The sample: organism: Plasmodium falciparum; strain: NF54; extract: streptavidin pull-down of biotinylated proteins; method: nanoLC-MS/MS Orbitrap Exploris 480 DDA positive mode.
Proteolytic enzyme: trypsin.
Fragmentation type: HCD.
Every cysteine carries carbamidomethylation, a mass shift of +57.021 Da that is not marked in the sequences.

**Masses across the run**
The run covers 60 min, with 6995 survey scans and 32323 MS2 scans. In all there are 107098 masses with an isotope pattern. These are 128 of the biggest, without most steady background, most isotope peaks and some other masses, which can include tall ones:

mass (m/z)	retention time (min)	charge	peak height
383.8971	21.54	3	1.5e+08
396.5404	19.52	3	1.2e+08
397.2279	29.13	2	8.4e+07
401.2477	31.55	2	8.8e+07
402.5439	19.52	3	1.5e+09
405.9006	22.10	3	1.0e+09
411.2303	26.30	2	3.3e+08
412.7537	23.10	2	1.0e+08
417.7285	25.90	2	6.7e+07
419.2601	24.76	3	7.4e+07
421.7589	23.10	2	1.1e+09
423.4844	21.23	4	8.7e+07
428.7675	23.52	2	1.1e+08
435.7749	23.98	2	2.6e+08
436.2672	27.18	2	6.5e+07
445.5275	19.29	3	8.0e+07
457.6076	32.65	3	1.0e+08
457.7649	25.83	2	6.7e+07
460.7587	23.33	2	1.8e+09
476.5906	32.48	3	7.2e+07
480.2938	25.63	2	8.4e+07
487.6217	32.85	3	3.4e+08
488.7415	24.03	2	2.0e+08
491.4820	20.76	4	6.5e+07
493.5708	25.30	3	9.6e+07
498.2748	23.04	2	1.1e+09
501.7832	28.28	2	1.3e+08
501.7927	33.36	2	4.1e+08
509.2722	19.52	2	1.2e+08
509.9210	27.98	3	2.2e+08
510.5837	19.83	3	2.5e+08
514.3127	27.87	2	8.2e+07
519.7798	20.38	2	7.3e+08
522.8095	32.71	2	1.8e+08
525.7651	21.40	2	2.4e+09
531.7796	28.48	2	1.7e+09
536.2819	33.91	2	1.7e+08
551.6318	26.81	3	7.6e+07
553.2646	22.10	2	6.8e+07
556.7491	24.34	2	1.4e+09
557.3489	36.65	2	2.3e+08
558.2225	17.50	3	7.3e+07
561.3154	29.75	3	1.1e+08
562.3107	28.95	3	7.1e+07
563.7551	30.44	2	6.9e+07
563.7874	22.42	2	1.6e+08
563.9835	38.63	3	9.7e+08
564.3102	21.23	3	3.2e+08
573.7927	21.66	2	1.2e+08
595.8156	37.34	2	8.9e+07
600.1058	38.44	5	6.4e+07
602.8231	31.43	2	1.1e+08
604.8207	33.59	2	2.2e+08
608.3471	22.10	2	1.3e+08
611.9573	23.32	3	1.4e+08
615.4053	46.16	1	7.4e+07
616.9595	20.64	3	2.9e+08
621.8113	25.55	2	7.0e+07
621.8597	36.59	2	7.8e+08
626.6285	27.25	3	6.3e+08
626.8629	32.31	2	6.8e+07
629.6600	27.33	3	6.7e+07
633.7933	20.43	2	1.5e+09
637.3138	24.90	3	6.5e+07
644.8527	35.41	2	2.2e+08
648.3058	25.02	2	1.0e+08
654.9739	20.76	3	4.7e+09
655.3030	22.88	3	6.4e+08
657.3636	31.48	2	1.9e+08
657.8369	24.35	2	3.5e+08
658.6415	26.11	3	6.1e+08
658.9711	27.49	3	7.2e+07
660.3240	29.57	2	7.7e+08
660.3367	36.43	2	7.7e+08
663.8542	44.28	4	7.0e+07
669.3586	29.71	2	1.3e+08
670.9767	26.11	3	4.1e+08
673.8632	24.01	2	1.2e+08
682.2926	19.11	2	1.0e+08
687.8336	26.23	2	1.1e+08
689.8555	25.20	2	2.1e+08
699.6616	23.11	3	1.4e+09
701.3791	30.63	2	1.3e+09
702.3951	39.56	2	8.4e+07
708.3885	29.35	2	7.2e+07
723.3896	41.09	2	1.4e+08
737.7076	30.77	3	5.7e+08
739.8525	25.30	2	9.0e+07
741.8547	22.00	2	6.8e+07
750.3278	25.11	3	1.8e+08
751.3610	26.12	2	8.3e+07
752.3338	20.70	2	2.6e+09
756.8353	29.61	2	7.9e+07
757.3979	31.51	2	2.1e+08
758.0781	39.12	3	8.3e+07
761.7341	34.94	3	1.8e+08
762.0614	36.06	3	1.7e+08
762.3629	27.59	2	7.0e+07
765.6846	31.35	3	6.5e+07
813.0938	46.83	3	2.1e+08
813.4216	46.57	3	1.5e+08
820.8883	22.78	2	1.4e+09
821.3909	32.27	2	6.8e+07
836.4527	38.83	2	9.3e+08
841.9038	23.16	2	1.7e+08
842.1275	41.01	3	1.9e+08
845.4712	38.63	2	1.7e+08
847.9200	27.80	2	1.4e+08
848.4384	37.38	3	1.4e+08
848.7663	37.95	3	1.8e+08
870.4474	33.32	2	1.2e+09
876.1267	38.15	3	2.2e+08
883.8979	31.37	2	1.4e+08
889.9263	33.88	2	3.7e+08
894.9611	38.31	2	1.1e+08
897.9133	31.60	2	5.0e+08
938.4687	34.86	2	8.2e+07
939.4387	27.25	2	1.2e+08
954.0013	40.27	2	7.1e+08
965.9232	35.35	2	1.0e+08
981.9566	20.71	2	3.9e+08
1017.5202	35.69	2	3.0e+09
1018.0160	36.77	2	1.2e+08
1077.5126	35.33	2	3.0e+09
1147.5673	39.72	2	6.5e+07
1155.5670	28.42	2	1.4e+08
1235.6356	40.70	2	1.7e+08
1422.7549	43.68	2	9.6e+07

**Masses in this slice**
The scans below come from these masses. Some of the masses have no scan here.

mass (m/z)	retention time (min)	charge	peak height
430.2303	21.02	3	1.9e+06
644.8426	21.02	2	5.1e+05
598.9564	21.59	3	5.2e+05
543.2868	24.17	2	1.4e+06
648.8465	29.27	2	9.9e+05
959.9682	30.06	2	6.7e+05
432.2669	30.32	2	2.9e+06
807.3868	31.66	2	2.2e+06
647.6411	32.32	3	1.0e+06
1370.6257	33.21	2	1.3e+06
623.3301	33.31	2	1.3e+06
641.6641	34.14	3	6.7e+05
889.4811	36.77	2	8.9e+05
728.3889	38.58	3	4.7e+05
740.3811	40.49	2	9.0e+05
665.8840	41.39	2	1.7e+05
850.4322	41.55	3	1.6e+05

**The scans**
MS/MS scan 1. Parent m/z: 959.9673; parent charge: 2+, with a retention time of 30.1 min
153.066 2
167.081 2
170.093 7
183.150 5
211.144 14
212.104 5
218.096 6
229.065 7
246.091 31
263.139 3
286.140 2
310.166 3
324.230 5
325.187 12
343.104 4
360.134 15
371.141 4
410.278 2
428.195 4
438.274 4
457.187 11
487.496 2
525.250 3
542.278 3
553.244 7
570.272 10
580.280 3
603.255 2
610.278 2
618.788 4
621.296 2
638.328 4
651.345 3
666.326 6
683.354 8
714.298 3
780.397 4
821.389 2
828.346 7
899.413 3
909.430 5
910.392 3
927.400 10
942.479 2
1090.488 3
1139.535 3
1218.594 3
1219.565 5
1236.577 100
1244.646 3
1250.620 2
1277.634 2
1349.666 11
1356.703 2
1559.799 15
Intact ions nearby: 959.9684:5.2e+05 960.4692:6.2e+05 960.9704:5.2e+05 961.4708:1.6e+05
Call: NMNPLIPTEEEQNVYK (confidence 99%)
Peak identities:
- 183.15: int PL-CO
- 211.14: int PL
- 212.10: int NP
- 218.10: a2
- 229.07: b2-NH3
- 246.09: b2
- 263.14: int VY
- 324.23: int PLI
- 325.19: int NPL
- 343.10: b3-NH3
- 360.13: b3
- 438.27: int NPLI
- 457.19: b4
- 542.28: a5
- 553.24: b5-NH3
- 570.27: b5
- 610.28: y10-NH3 2+
- 618.79: y10 2+
- 651.35: y5
- 666.33: b6-NH3
- 683.35: b6
- 714.30: int PTEEEQ
- 780.40: b7
- 909.43: y7
- 1139.54: b10
- 1219.57: y10-NH3
- 1236.58: y10
- 1349.67: y11
- 1559.80: y13

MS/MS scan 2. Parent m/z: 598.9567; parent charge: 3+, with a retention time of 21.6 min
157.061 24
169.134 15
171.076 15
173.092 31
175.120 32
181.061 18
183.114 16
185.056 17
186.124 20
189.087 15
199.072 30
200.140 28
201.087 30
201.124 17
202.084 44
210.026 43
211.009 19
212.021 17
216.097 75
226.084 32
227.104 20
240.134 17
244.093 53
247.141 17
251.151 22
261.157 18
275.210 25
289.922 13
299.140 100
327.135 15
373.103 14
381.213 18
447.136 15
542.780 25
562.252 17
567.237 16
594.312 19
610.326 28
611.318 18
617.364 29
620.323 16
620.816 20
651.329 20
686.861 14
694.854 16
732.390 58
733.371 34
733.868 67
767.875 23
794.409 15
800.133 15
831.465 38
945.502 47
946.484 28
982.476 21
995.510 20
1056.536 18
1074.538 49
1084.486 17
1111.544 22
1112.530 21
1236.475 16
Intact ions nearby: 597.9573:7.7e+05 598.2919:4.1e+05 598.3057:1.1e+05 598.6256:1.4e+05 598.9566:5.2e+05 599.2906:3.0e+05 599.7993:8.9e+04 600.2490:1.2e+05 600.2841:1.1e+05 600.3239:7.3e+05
Call: NEYSNLENVDNEVKK (confidence 99%)
Peak identities:
- 216.10: a2
- 226.08: b2-H2O
- 244.09: b2
- 275.21: y2
- 594.31: y10 2+
- 617.36: y5
- 651.33: y11 2+
- 694.85: y12 2+
- 732.39: y6
- 767.88: y13-NH3 2+
- 831.47: y7
- 945.50: y8
- 1056.54: y9-H2O
- 1074.54: y9

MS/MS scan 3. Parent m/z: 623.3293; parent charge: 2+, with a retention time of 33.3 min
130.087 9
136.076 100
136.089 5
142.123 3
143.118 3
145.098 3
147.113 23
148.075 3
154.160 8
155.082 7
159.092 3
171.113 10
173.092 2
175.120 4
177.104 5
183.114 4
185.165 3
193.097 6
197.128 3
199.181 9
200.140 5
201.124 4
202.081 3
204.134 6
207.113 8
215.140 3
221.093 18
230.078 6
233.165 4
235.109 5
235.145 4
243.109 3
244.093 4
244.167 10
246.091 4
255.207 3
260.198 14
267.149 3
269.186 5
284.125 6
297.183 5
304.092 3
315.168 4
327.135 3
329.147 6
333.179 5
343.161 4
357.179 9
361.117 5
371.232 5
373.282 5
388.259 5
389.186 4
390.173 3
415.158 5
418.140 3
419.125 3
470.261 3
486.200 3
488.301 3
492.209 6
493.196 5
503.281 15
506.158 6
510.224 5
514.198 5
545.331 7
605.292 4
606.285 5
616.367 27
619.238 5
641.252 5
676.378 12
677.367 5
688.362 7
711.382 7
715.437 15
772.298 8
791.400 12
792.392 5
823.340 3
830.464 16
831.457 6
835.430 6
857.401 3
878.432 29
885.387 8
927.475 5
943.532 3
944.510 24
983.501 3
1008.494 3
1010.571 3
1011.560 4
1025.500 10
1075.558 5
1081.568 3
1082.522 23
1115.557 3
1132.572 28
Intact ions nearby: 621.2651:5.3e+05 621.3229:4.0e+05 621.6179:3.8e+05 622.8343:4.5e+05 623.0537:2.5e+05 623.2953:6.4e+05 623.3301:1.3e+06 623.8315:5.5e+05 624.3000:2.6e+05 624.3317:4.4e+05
Call: IGMNDVIDQLK (confidence 99%)
Peak identities:
- 130.09: y1-NH3
- 143.12: a2
- 147.11: y1
- 171.11: b2
- 260.20: y2
- 329.15: int NDV
- 357.18: int IDQ
- 361.12: int MND
- 371.23: y3-NH3
- 388.26: y3
- 418.14: int GMND
- 470.26: int IDQL
- 503.28: y4
- 514.20: b5-NH3
- 616.37: y5
- 715.44: y6
- 830.46: y7
- 927.48: y8-NH3
- 944.51: y8
- 1075.56: y9
- 1082.52: b10-NH3
- 1115.56: y10-NH3
- 1132.57: y10
Probable co-eluting peptide: TEHGSEMLFFGNAIEGK (3+), giving y2 204.13, y3 333.18, b6 641.25, y7 688.36, b7 772.30, y8 835.43

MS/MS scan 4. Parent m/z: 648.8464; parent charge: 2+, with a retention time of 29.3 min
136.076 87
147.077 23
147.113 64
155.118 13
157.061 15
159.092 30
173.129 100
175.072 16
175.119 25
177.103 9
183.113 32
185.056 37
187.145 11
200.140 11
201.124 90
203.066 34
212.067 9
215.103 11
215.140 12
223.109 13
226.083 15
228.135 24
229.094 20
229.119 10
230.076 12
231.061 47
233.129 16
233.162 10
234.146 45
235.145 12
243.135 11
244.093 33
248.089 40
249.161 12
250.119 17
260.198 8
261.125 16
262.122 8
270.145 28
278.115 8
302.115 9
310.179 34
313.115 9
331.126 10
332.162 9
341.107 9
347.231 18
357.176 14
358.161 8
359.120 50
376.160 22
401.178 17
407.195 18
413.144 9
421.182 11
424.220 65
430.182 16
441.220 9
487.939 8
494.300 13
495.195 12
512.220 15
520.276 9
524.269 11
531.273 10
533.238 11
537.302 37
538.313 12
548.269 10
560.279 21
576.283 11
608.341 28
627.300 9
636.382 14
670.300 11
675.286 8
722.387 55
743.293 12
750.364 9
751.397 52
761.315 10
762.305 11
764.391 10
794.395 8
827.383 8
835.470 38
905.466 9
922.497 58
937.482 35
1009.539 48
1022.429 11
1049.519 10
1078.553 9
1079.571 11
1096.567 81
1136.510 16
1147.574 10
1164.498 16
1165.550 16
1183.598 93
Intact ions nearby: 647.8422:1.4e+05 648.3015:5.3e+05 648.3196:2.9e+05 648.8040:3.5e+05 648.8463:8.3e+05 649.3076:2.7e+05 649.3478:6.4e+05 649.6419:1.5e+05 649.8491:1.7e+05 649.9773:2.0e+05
Call: ISSSSLNNFLSK (confidence 99%)
Peak identities:
- 147.11: y1
- 173.13: a2
- 183.11: b2-H2O
- 201.12: b2
- 234.15: y2
- 270.15: b3-H2O
- 347.23: y3
- 357.18: b4-H2O
- 376.16: int NNF
- 494.30: y4
- 608.34: y5
- 722.39: y6
- 835.47: y7
- 905.47: y8-NH3
- 922.50: y8
- 1009.54: y9
- 1078.55: y10-H2O
- 1096.57: y10
- 1183.60: y11

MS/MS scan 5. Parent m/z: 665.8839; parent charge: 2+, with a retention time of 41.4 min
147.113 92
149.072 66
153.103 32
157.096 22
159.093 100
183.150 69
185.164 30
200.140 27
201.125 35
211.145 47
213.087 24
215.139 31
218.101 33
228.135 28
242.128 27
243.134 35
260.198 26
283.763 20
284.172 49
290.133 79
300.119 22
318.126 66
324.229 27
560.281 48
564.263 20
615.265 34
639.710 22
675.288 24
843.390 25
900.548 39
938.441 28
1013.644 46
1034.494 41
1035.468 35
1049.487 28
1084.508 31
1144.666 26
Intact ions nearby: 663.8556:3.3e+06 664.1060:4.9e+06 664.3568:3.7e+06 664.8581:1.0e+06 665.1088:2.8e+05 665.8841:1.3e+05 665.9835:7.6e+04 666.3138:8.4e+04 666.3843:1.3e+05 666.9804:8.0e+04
Call: WMINSLNVILK (confidence 99%)
Peak identities:
- 147.11: y1
- 159.09: W immonium
- 260.20: y2
- 290.13: a2
- 300.12: b2-H2O
- 318.13: b2
- 615.27: b5-NH3
- 900.55: y8
- 1013.64: y9
- 1144.67: y10

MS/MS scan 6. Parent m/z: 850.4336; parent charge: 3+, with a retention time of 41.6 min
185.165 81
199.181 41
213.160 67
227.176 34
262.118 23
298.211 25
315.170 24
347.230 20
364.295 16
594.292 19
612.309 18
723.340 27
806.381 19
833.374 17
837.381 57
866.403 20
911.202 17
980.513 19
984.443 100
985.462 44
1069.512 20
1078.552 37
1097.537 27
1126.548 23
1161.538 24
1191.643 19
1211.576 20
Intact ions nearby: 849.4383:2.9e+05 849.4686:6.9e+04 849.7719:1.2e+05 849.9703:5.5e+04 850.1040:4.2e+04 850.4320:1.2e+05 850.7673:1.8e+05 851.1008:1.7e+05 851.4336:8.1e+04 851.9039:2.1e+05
Call: VLISNLHN(deam)GELFNLFNECSSIK (confidence 75%); else VLISN(deam)LHNGELFNLFNECSSIK (confidence 15%)
Peak identities for the leading candidate:
- 185.17: a2
- 199.18: int LI-CO
- 213.16: b2
- 227.18: int LI
- 262.12: int FN
- 315.17: int ISN
- 347.23: y3
- 594.29: y5
- 723.34: y6
- 837.38: y7
- 984.44: y8
- 1078.55: b10
- 1097.54: y9
- 1191.64: b11
- 1211.58: y10

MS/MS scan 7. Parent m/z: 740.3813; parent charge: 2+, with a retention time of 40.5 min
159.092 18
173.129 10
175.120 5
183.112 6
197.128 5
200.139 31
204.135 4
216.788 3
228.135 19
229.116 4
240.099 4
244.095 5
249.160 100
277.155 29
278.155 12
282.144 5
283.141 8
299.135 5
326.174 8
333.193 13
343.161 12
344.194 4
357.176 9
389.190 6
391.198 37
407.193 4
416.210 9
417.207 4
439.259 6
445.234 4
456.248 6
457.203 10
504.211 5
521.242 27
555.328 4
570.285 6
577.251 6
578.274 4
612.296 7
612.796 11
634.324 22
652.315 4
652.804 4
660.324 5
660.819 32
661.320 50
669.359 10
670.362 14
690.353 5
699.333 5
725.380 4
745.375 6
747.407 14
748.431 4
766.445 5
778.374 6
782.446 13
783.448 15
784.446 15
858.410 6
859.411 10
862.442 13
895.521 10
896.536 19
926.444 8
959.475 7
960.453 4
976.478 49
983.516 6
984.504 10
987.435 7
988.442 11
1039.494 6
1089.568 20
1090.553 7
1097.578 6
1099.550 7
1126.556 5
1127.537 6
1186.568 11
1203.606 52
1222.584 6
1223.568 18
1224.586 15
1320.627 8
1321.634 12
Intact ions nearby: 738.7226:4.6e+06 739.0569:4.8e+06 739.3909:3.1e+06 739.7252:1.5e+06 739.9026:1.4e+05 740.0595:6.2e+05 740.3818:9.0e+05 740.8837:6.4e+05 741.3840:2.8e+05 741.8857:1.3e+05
Call: YININDIINEMK (confidence 99%)
Peak identities:
- 249.16: a2
- 277.16: b2
- 278.16: y2
- 343.16: int IND
- 357.18: int INE
- 389.19: y3-H2O
- 391.20: b3
- 407.19: y3
- 456.25: int INDI
- 457.20: int NIND
- 504.21: y4-NH3
- 521.24: y4
- 634.32: y5
- 747.41: y6
- 862.44: y7
- 976.48: y8
- 1089.57: y9
- 1186.57: y10-NH3
- 1203.61: y10

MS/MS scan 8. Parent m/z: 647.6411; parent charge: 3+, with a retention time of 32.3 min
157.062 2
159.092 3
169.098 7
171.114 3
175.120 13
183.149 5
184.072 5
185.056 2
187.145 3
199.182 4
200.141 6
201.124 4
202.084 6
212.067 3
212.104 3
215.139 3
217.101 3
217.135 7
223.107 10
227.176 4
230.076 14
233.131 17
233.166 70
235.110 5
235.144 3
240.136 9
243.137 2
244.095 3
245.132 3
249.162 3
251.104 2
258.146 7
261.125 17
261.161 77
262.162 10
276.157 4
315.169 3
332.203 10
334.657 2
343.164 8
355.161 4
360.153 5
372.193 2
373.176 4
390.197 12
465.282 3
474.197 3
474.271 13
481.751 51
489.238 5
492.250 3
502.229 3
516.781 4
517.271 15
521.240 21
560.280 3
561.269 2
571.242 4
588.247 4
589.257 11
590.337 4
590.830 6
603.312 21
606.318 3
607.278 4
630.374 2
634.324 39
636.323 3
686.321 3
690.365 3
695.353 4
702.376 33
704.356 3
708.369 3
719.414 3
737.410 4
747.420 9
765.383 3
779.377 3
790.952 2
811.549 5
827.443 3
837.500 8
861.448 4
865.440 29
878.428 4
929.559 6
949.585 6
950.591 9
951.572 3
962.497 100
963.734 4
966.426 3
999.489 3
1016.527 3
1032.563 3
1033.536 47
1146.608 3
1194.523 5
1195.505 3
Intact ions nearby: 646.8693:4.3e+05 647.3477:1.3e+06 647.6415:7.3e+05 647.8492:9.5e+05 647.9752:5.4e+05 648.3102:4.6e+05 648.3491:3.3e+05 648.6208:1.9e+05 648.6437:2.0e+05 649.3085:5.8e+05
Call: EKDFSPFDNNILMNEK (confidence 99%)
Peak identities:
- 240.14: b2-H2O
- 258.15: b2
- 261.13: y4 2+
- 276.16: y2
- 355.16: b3-H2O
- 372.19: y3-H2O
- 373.18: b3
- 390.20: y3
- 502.23: b4-H2O
- 521.24: y4
- 589.26: b5-H2O
- 607.28: b5
- 634.32: y5
- 686.32: b6-H2O
- 747.42: y6
- 861.45: y7
- 966.43: b8
- 1194.52: b10
Probable co-eluting peptide: FLAPYVEGIER (2+), giving y1 175.12, b2 261.16, y4 474.27, y5 603.31, y8 962.50, y9 1033.54

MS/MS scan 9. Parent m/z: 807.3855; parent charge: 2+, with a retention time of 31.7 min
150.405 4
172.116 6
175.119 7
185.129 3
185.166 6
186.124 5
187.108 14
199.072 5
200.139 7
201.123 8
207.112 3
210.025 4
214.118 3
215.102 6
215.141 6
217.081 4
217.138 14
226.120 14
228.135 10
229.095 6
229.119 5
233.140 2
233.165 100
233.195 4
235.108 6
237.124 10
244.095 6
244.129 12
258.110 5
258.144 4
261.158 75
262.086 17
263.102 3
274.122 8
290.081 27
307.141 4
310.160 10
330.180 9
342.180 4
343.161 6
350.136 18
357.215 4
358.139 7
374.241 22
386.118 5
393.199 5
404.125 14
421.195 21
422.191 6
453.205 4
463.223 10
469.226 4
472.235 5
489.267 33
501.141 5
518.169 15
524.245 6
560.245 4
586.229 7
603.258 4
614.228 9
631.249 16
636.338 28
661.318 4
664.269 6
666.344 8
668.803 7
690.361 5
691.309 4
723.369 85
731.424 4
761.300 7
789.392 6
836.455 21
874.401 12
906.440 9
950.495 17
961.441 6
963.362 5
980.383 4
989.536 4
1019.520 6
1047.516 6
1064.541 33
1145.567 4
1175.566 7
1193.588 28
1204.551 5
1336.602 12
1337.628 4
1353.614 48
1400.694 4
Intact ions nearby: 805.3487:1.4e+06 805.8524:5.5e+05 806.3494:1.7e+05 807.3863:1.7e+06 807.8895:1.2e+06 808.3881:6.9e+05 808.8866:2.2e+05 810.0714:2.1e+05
Call: FLCENNISFDINK (confidence 99%)
Peak identities:
- 200.14: int NI-CO
- 201.12: int IS
- 207.11: int SF-CO
- 228.14: int NI
- 229.10: int NN
- 229.12: int DI
- 233.17: a2
- 235.11: int SF
- 244.10: int EN
- 244.13: y2-NH3
- 261.16: b2
- 262.09: int CE-CO
- 263.10: int FD
- 274.12: int LC
- 290.08: int CE
- 342.18: int NNI
- 343.16: int DIN
- 350.14: int SFD
- 357.22: y3-NH3
- 358.14: int ENN
- 374.24: y3
- 393.20: a3
- 404.13: int CEN
- 421.20: b3
- 463.22: int ISFD
- 472.24: y4-NH3
- 489.27: y4
- 518.17: int CENN
- 636.34: y5
- 664.27: b5
- 668.80: y11-NH3 2+
- 723.37: y6
- 761.30: b6-NH3
- 836.46: y7
- 950.50: y8
- 1047.52: y9-NH3
- 1064.54: y9
- 1175.57: y10-H2O
- 1193.59: y10
- 1336.60: b11-NH3
- 1353.61: b11

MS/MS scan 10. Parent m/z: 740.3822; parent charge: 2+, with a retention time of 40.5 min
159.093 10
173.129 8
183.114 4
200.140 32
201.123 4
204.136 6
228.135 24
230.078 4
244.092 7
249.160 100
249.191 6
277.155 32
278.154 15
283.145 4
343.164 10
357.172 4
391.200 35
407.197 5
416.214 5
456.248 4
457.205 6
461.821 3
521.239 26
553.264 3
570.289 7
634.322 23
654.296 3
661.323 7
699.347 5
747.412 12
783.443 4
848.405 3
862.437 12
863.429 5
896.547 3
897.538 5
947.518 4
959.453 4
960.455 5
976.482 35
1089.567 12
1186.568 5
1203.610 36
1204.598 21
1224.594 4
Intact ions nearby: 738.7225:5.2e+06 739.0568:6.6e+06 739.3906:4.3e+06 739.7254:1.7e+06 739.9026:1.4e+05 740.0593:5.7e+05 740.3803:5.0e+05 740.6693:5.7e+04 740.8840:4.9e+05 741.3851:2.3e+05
Same precursor as scan 7 and at about the same time. Recurring here: scan 7's y3, y4, y5, y6, y7, y8, y9 and y10.
Call: YININDIINEMK (confidence 99%)
Peak identities:
- 200.14: int IN-CO
- 228.14: int IN
- 230.08: int ND
- 244.09: int NE
- 249.16: a2
- 277.16: b2
- 278.15: y2
- 343.16: int IND
- 391.20: b3
- 407.20: y3
- 456.25: int INDI
- 457.21: int NIND
- 521.24: y4
- 634.32: y5
- 747.41: y6
- 862.44: y7
- 959.45: y8-NH3
- 960.46: y8-NH3 isotope
- 976.48: y8
- 1089.57: y9
- 1203.61: y10

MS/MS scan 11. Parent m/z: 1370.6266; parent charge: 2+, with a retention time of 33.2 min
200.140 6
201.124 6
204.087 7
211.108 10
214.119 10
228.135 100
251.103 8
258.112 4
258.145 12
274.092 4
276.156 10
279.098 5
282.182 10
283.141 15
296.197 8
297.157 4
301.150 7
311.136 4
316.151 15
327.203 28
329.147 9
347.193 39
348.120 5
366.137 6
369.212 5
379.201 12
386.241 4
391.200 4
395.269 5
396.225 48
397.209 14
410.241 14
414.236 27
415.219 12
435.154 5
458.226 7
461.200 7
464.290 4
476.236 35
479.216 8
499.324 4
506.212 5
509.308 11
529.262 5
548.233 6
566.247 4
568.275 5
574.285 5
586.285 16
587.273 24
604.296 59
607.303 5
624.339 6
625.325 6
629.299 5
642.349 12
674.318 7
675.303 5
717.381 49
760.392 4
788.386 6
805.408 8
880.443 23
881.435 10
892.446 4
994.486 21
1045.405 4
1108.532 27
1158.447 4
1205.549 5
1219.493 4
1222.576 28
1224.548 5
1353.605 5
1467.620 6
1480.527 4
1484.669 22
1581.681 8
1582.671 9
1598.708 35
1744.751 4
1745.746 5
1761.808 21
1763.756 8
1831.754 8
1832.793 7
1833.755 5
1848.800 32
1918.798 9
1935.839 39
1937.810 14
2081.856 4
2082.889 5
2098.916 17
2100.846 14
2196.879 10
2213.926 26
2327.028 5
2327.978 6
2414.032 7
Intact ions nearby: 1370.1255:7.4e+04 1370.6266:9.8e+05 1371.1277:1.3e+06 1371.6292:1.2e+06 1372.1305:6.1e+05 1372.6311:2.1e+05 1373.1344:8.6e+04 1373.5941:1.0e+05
Call: LNVSIDYSSYNDFNNNYIQEAEK (confidence 99%)
Peak identities:
- 200.14: a2
- 201.12: int SI
- 211.11: b2-NH3
- 214.12: int NV
- 228.14: b2
- 251.10: int YS
- 258.11: int QE
- 258.15: y2-H2O
- 276.16: y2
- 279.10: int DY
- 283.14: int NVS-H2O
- 301.15: int NVS
- 311.14: int QEA-H2O
- 316.15: int SID
- 327.20: b3
- 329.15: int QEA
- 347.19: y3
- 386.24: a4
- 391.20: int NYI
- 396.23: b4-H2O
- 397.21: b4-NH3
- 414.24: b4
- 415.22: int VSID
- 458.23: y4-H2O
- 476.24: y4
- 479.22: int SIDY
- 509.31: b5-H2O
- 586.29: y5-H2O
- 587.27: y5-NH3
- 604.30: y5
- 624.34: b6-H2O
- 625.33: b6-NH3
- 642.35: b6
- 717.38: y6
- 788.39: b7-NH3
- 805.41: b7
- 880.44: y7
- 892.45: b8
- 994.49: y8
- 1108.53: y9
- 1205.55: y10-NH3
- 1222.58: y10
- 1353.61: b12-H2O
- 1484.67: y12
- 1581.68: y13-NH3
- 1582.67: y13-NH3 isotope
- 1598.71: y13
- 1744.75: y14-NH3
- 1745.75: y14-NH3 isotope
- 1848.80: y15
- 1918.80: y16-NH3
- 1935.84: y16
- 2081.86: y17-NH3
- 2098.92: y17
- 2196.88: y18-NH3
- 2213.93: y18
- 2327.03: y19
- 2414.03: y20

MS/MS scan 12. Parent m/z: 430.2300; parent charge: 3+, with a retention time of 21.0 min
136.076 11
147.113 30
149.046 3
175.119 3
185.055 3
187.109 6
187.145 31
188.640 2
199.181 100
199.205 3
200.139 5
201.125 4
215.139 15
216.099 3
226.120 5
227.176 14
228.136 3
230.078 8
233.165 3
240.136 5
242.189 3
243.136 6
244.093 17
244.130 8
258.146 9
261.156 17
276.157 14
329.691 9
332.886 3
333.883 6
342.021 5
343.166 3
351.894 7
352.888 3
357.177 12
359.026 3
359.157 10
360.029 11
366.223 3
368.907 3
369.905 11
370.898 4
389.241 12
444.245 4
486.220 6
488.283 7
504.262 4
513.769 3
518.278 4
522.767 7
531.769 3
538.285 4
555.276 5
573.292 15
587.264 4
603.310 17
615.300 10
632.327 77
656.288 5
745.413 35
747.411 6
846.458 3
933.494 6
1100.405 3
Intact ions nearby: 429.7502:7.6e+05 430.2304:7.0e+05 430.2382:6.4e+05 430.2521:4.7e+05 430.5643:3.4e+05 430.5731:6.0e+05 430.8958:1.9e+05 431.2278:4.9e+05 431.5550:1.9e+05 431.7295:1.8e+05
Call: TLKDDIDNINK (confidence 99%)
Peak identities:
- 147.11: y1
- 187.15: a2
- 215.14: b2
- 244.13: y2-NH3
- 261.16: y2
- 359.16: int KDD
- 488.28: y4
- 555.28: b5-H2O
- 573.29: b5
- 603.31: y5

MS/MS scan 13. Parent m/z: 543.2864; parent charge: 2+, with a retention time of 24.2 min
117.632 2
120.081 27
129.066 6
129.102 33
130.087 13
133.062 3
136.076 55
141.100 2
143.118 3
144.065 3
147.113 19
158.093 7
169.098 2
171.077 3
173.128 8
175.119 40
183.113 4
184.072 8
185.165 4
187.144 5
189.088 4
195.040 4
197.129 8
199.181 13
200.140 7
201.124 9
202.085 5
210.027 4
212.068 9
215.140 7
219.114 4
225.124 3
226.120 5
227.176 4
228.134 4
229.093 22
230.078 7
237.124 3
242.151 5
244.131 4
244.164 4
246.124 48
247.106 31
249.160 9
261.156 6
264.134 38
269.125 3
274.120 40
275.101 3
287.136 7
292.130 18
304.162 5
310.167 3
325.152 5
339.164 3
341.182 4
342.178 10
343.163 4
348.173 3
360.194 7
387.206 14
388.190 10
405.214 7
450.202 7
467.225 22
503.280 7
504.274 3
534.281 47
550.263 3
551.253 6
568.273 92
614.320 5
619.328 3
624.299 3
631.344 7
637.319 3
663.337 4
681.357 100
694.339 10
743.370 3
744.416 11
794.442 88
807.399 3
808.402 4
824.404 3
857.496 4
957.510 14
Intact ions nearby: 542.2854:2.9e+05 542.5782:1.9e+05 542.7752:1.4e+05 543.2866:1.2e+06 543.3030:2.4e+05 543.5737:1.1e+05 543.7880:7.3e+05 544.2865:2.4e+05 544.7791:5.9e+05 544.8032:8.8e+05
Call: QYIITYER (confidence 99%)
Peak identities:
- 136.08: Y immonium
- 158.09: y1-NH3
- 175.12: y1
- 187.14: int IT-CO
- 197.13: int IT-H2O
- 199.18: int II-CO
- 215.14: int IT
- 227.18: int II
- 264.13: a2
- 274.12: b2-H2O
- 275.10: b2-NH3
- 287.14: y2-NH3
- 292.13: b2
- 304.16: y2
- 341.18: y5 2+
- 387.21: b3-H2O
- 388.19: b3-NH3
- 405.21: b3
- 450.20: y3-NH3
- 467.23: y3
- 534.28: prec-H2O 2+
- 550.26: y4-H2O
- 568.27: y4
- 681.36: y5
- 794.44: y6
- 957.51: y7

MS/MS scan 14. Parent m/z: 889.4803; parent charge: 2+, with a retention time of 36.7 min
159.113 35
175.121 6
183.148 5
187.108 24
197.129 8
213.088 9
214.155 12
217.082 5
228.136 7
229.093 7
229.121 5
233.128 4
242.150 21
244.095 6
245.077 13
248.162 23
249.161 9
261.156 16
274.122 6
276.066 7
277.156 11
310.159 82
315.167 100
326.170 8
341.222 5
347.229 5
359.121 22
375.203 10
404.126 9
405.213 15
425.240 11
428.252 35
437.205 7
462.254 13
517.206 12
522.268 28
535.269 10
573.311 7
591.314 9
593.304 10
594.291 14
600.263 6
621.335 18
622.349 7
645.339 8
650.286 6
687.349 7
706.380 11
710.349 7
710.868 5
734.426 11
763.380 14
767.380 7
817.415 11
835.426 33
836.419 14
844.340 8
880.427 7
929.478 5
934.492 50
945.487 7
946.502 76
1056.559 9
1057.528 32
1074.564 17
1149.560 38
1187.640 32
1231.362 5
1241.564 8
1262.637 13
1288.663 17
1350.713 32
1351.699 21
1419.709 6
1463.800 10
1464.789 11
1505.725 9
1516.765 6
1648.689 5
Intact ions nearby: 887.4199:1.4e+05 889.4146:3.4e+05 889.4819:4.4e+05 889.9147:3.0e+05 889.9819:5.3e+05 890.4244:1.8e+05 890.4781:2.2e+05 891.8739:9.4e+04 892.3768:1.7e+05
Call: SVQIYIQPDIVFNNK (confidence 99%)
Peak identities:
- 159.11: a2
- 187.11: b2
- 213.09: int PD
- 214.16: int QI-CO
- 228.14: int VQ
- 229.09: int NN
- 242.15: int QI
- 249.16: int IY-CO
- 261.16: y2
- 277.16: int IY
- 315.17: b3
- 326.17: int PDI
- 341.22: int VQI
- 375.20: y3
- 405.21: int QIY
- 425.24: int PDIV
- 428.25: b4
- 522.27: y4
- 573.31: b5-H2O
- 591.31: b5
- 621.34: y5
- 734.43: y6
- 929.48: y8-NH3
- 946.50: y8
- 1056.56: y9-H2O
- 1057.53: y9-NH3
- 1074.56: y9
- 1187.64: y10
- 1350.71: y11
- 1463.80: y12

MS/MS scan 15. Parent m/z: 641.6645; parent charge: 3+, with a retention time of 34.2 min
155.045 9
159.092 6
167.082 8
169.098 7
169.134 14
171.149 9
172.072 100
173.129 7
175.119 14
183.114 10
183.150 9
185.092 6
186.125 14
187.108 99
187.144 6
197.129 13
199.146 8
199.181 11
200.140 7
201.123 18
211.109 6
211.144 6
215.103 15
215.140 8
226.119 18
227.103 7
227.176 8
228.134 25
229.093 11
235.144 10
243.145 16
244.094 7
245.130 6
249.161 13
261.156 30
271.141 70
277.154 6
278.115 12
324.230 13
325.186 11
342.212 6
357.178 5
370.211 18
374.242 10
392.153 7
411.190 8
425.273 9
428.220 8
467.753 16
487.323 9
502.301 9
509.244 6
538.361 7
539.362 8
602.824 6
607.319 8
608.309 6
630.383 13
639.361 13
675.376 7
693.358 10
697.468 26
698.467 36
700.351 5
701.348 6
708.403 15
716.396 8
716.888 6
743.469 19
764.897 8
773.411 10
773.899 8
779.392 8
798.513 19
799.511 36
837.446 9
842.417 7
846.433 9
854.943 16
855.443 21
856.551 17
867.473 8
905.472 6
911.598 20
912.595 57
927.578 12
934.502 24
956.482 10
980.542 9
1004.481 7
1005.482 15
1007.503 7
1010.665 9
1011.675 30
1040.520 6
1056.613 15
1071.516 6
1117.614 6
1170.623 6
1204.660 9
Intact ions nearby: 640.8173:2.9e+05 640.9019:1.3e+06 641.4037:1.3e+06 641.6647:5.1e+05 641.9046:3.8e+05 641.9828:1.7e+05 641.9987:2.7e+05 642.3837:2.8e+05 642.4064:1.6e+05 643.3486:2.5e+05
Call: DVYNNISHILDHGLANK (confidence 99%)
Peak identities:
- 187.11: a2
- 215.10: b2
- 243.15: y2-H2O
- 261.16: y2
- 502.30: y5
- 602.82: y11 2+
- 639.36: y6
- 716.40: y13 2+
- 764.90: y14-NH3 2+
- 773.41: y14 2+
- 846.43: y15-NH3 2+
- 854.94: y15 2+
- 855.44: y15 2+ isotope
- 867.47: y8
- 980.54: y9
- 1117.61: y10
- 1204.66: y11
Probable co-eluting peptide: GNVVITPILINK (2+), giving b2 172.07, b3 271.14, b4 370.21, y3 374.24, y4 487.32, y7 798.51, y8 911.60, y9 1010.67

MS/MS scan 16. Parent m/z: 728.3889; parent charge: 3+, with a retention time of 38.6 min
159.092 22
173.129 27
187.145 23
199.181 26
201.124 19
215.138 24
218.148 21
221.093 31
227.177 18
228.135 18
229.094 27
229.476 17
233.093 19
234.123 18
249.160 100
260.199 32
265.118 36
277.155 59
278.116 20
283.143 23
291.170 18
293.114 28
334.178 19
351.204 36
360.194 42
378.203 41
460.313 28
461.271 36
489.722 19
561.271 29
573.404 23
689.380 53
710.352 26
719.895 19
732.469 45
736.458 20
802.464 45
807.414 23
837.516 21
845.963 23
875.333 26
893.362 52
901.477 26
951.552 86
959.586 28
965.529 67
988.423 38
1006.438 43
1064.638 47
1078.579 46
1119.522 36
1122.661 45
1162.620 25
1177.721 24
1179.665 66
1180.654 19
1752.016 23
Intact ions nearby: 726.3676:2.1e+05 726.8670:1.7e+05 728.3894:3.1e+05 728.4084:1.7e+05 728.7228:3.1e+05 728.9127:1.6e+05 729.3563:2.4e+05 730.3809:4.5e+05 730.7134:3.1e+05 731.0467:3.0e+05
Call: NNPHNNDSILINTYISIIK (confidence 99%)
Peak identities:
- 187.15: y3 2+
- 229.09: b2
- 260.20: y2
- 360.19: int TYI-H2O
- 378.20: int TYI
- 460.31: y4
- 573.40: y5
- 736.46: y6
- 837.52: y7
- 875.33: b8-H2O
- 893.36: b8
- 951.55: y8
- 988.42: b9-H2O
- 1006.44: b9
- 1064.64: y9
- 1119.52: b10
- 1177.72: y10

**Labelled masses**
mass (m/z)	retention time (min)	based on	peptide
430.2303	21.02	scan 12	TLKDDIDNINK
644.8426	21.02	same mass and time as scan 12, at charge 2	TLKDDIDNINK
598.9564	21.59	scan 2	NEYSNLENVDNEVKK
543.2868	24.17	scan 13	QYIITYER
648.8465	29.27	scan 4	ISSSSLNNFLSK
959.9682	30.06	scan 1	NMNPLIPTEEEQNVYK
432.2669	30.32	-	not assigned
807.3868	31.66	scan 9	FLCENNISFDINK
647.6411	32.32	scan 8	EKDFSPFDNNILMNEK
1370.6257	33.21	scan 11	LNVSIDYSSYNDFNNNYIQEAEK
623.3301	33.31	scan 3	IGMNDVIDQLK
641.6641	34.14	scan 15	DVYNNISHILDHGLANK
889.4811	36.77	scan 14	SVQIYIQPDIVFNNK
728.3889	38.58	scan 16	NNPHNNDSILINTYISIIK
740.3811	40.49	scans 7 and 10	YININDIINEMK
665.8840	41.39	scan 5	WMINSLNVILK
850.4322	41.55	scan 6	VLISNLHN(deam)GELFNLFNECSSIK (uncertain)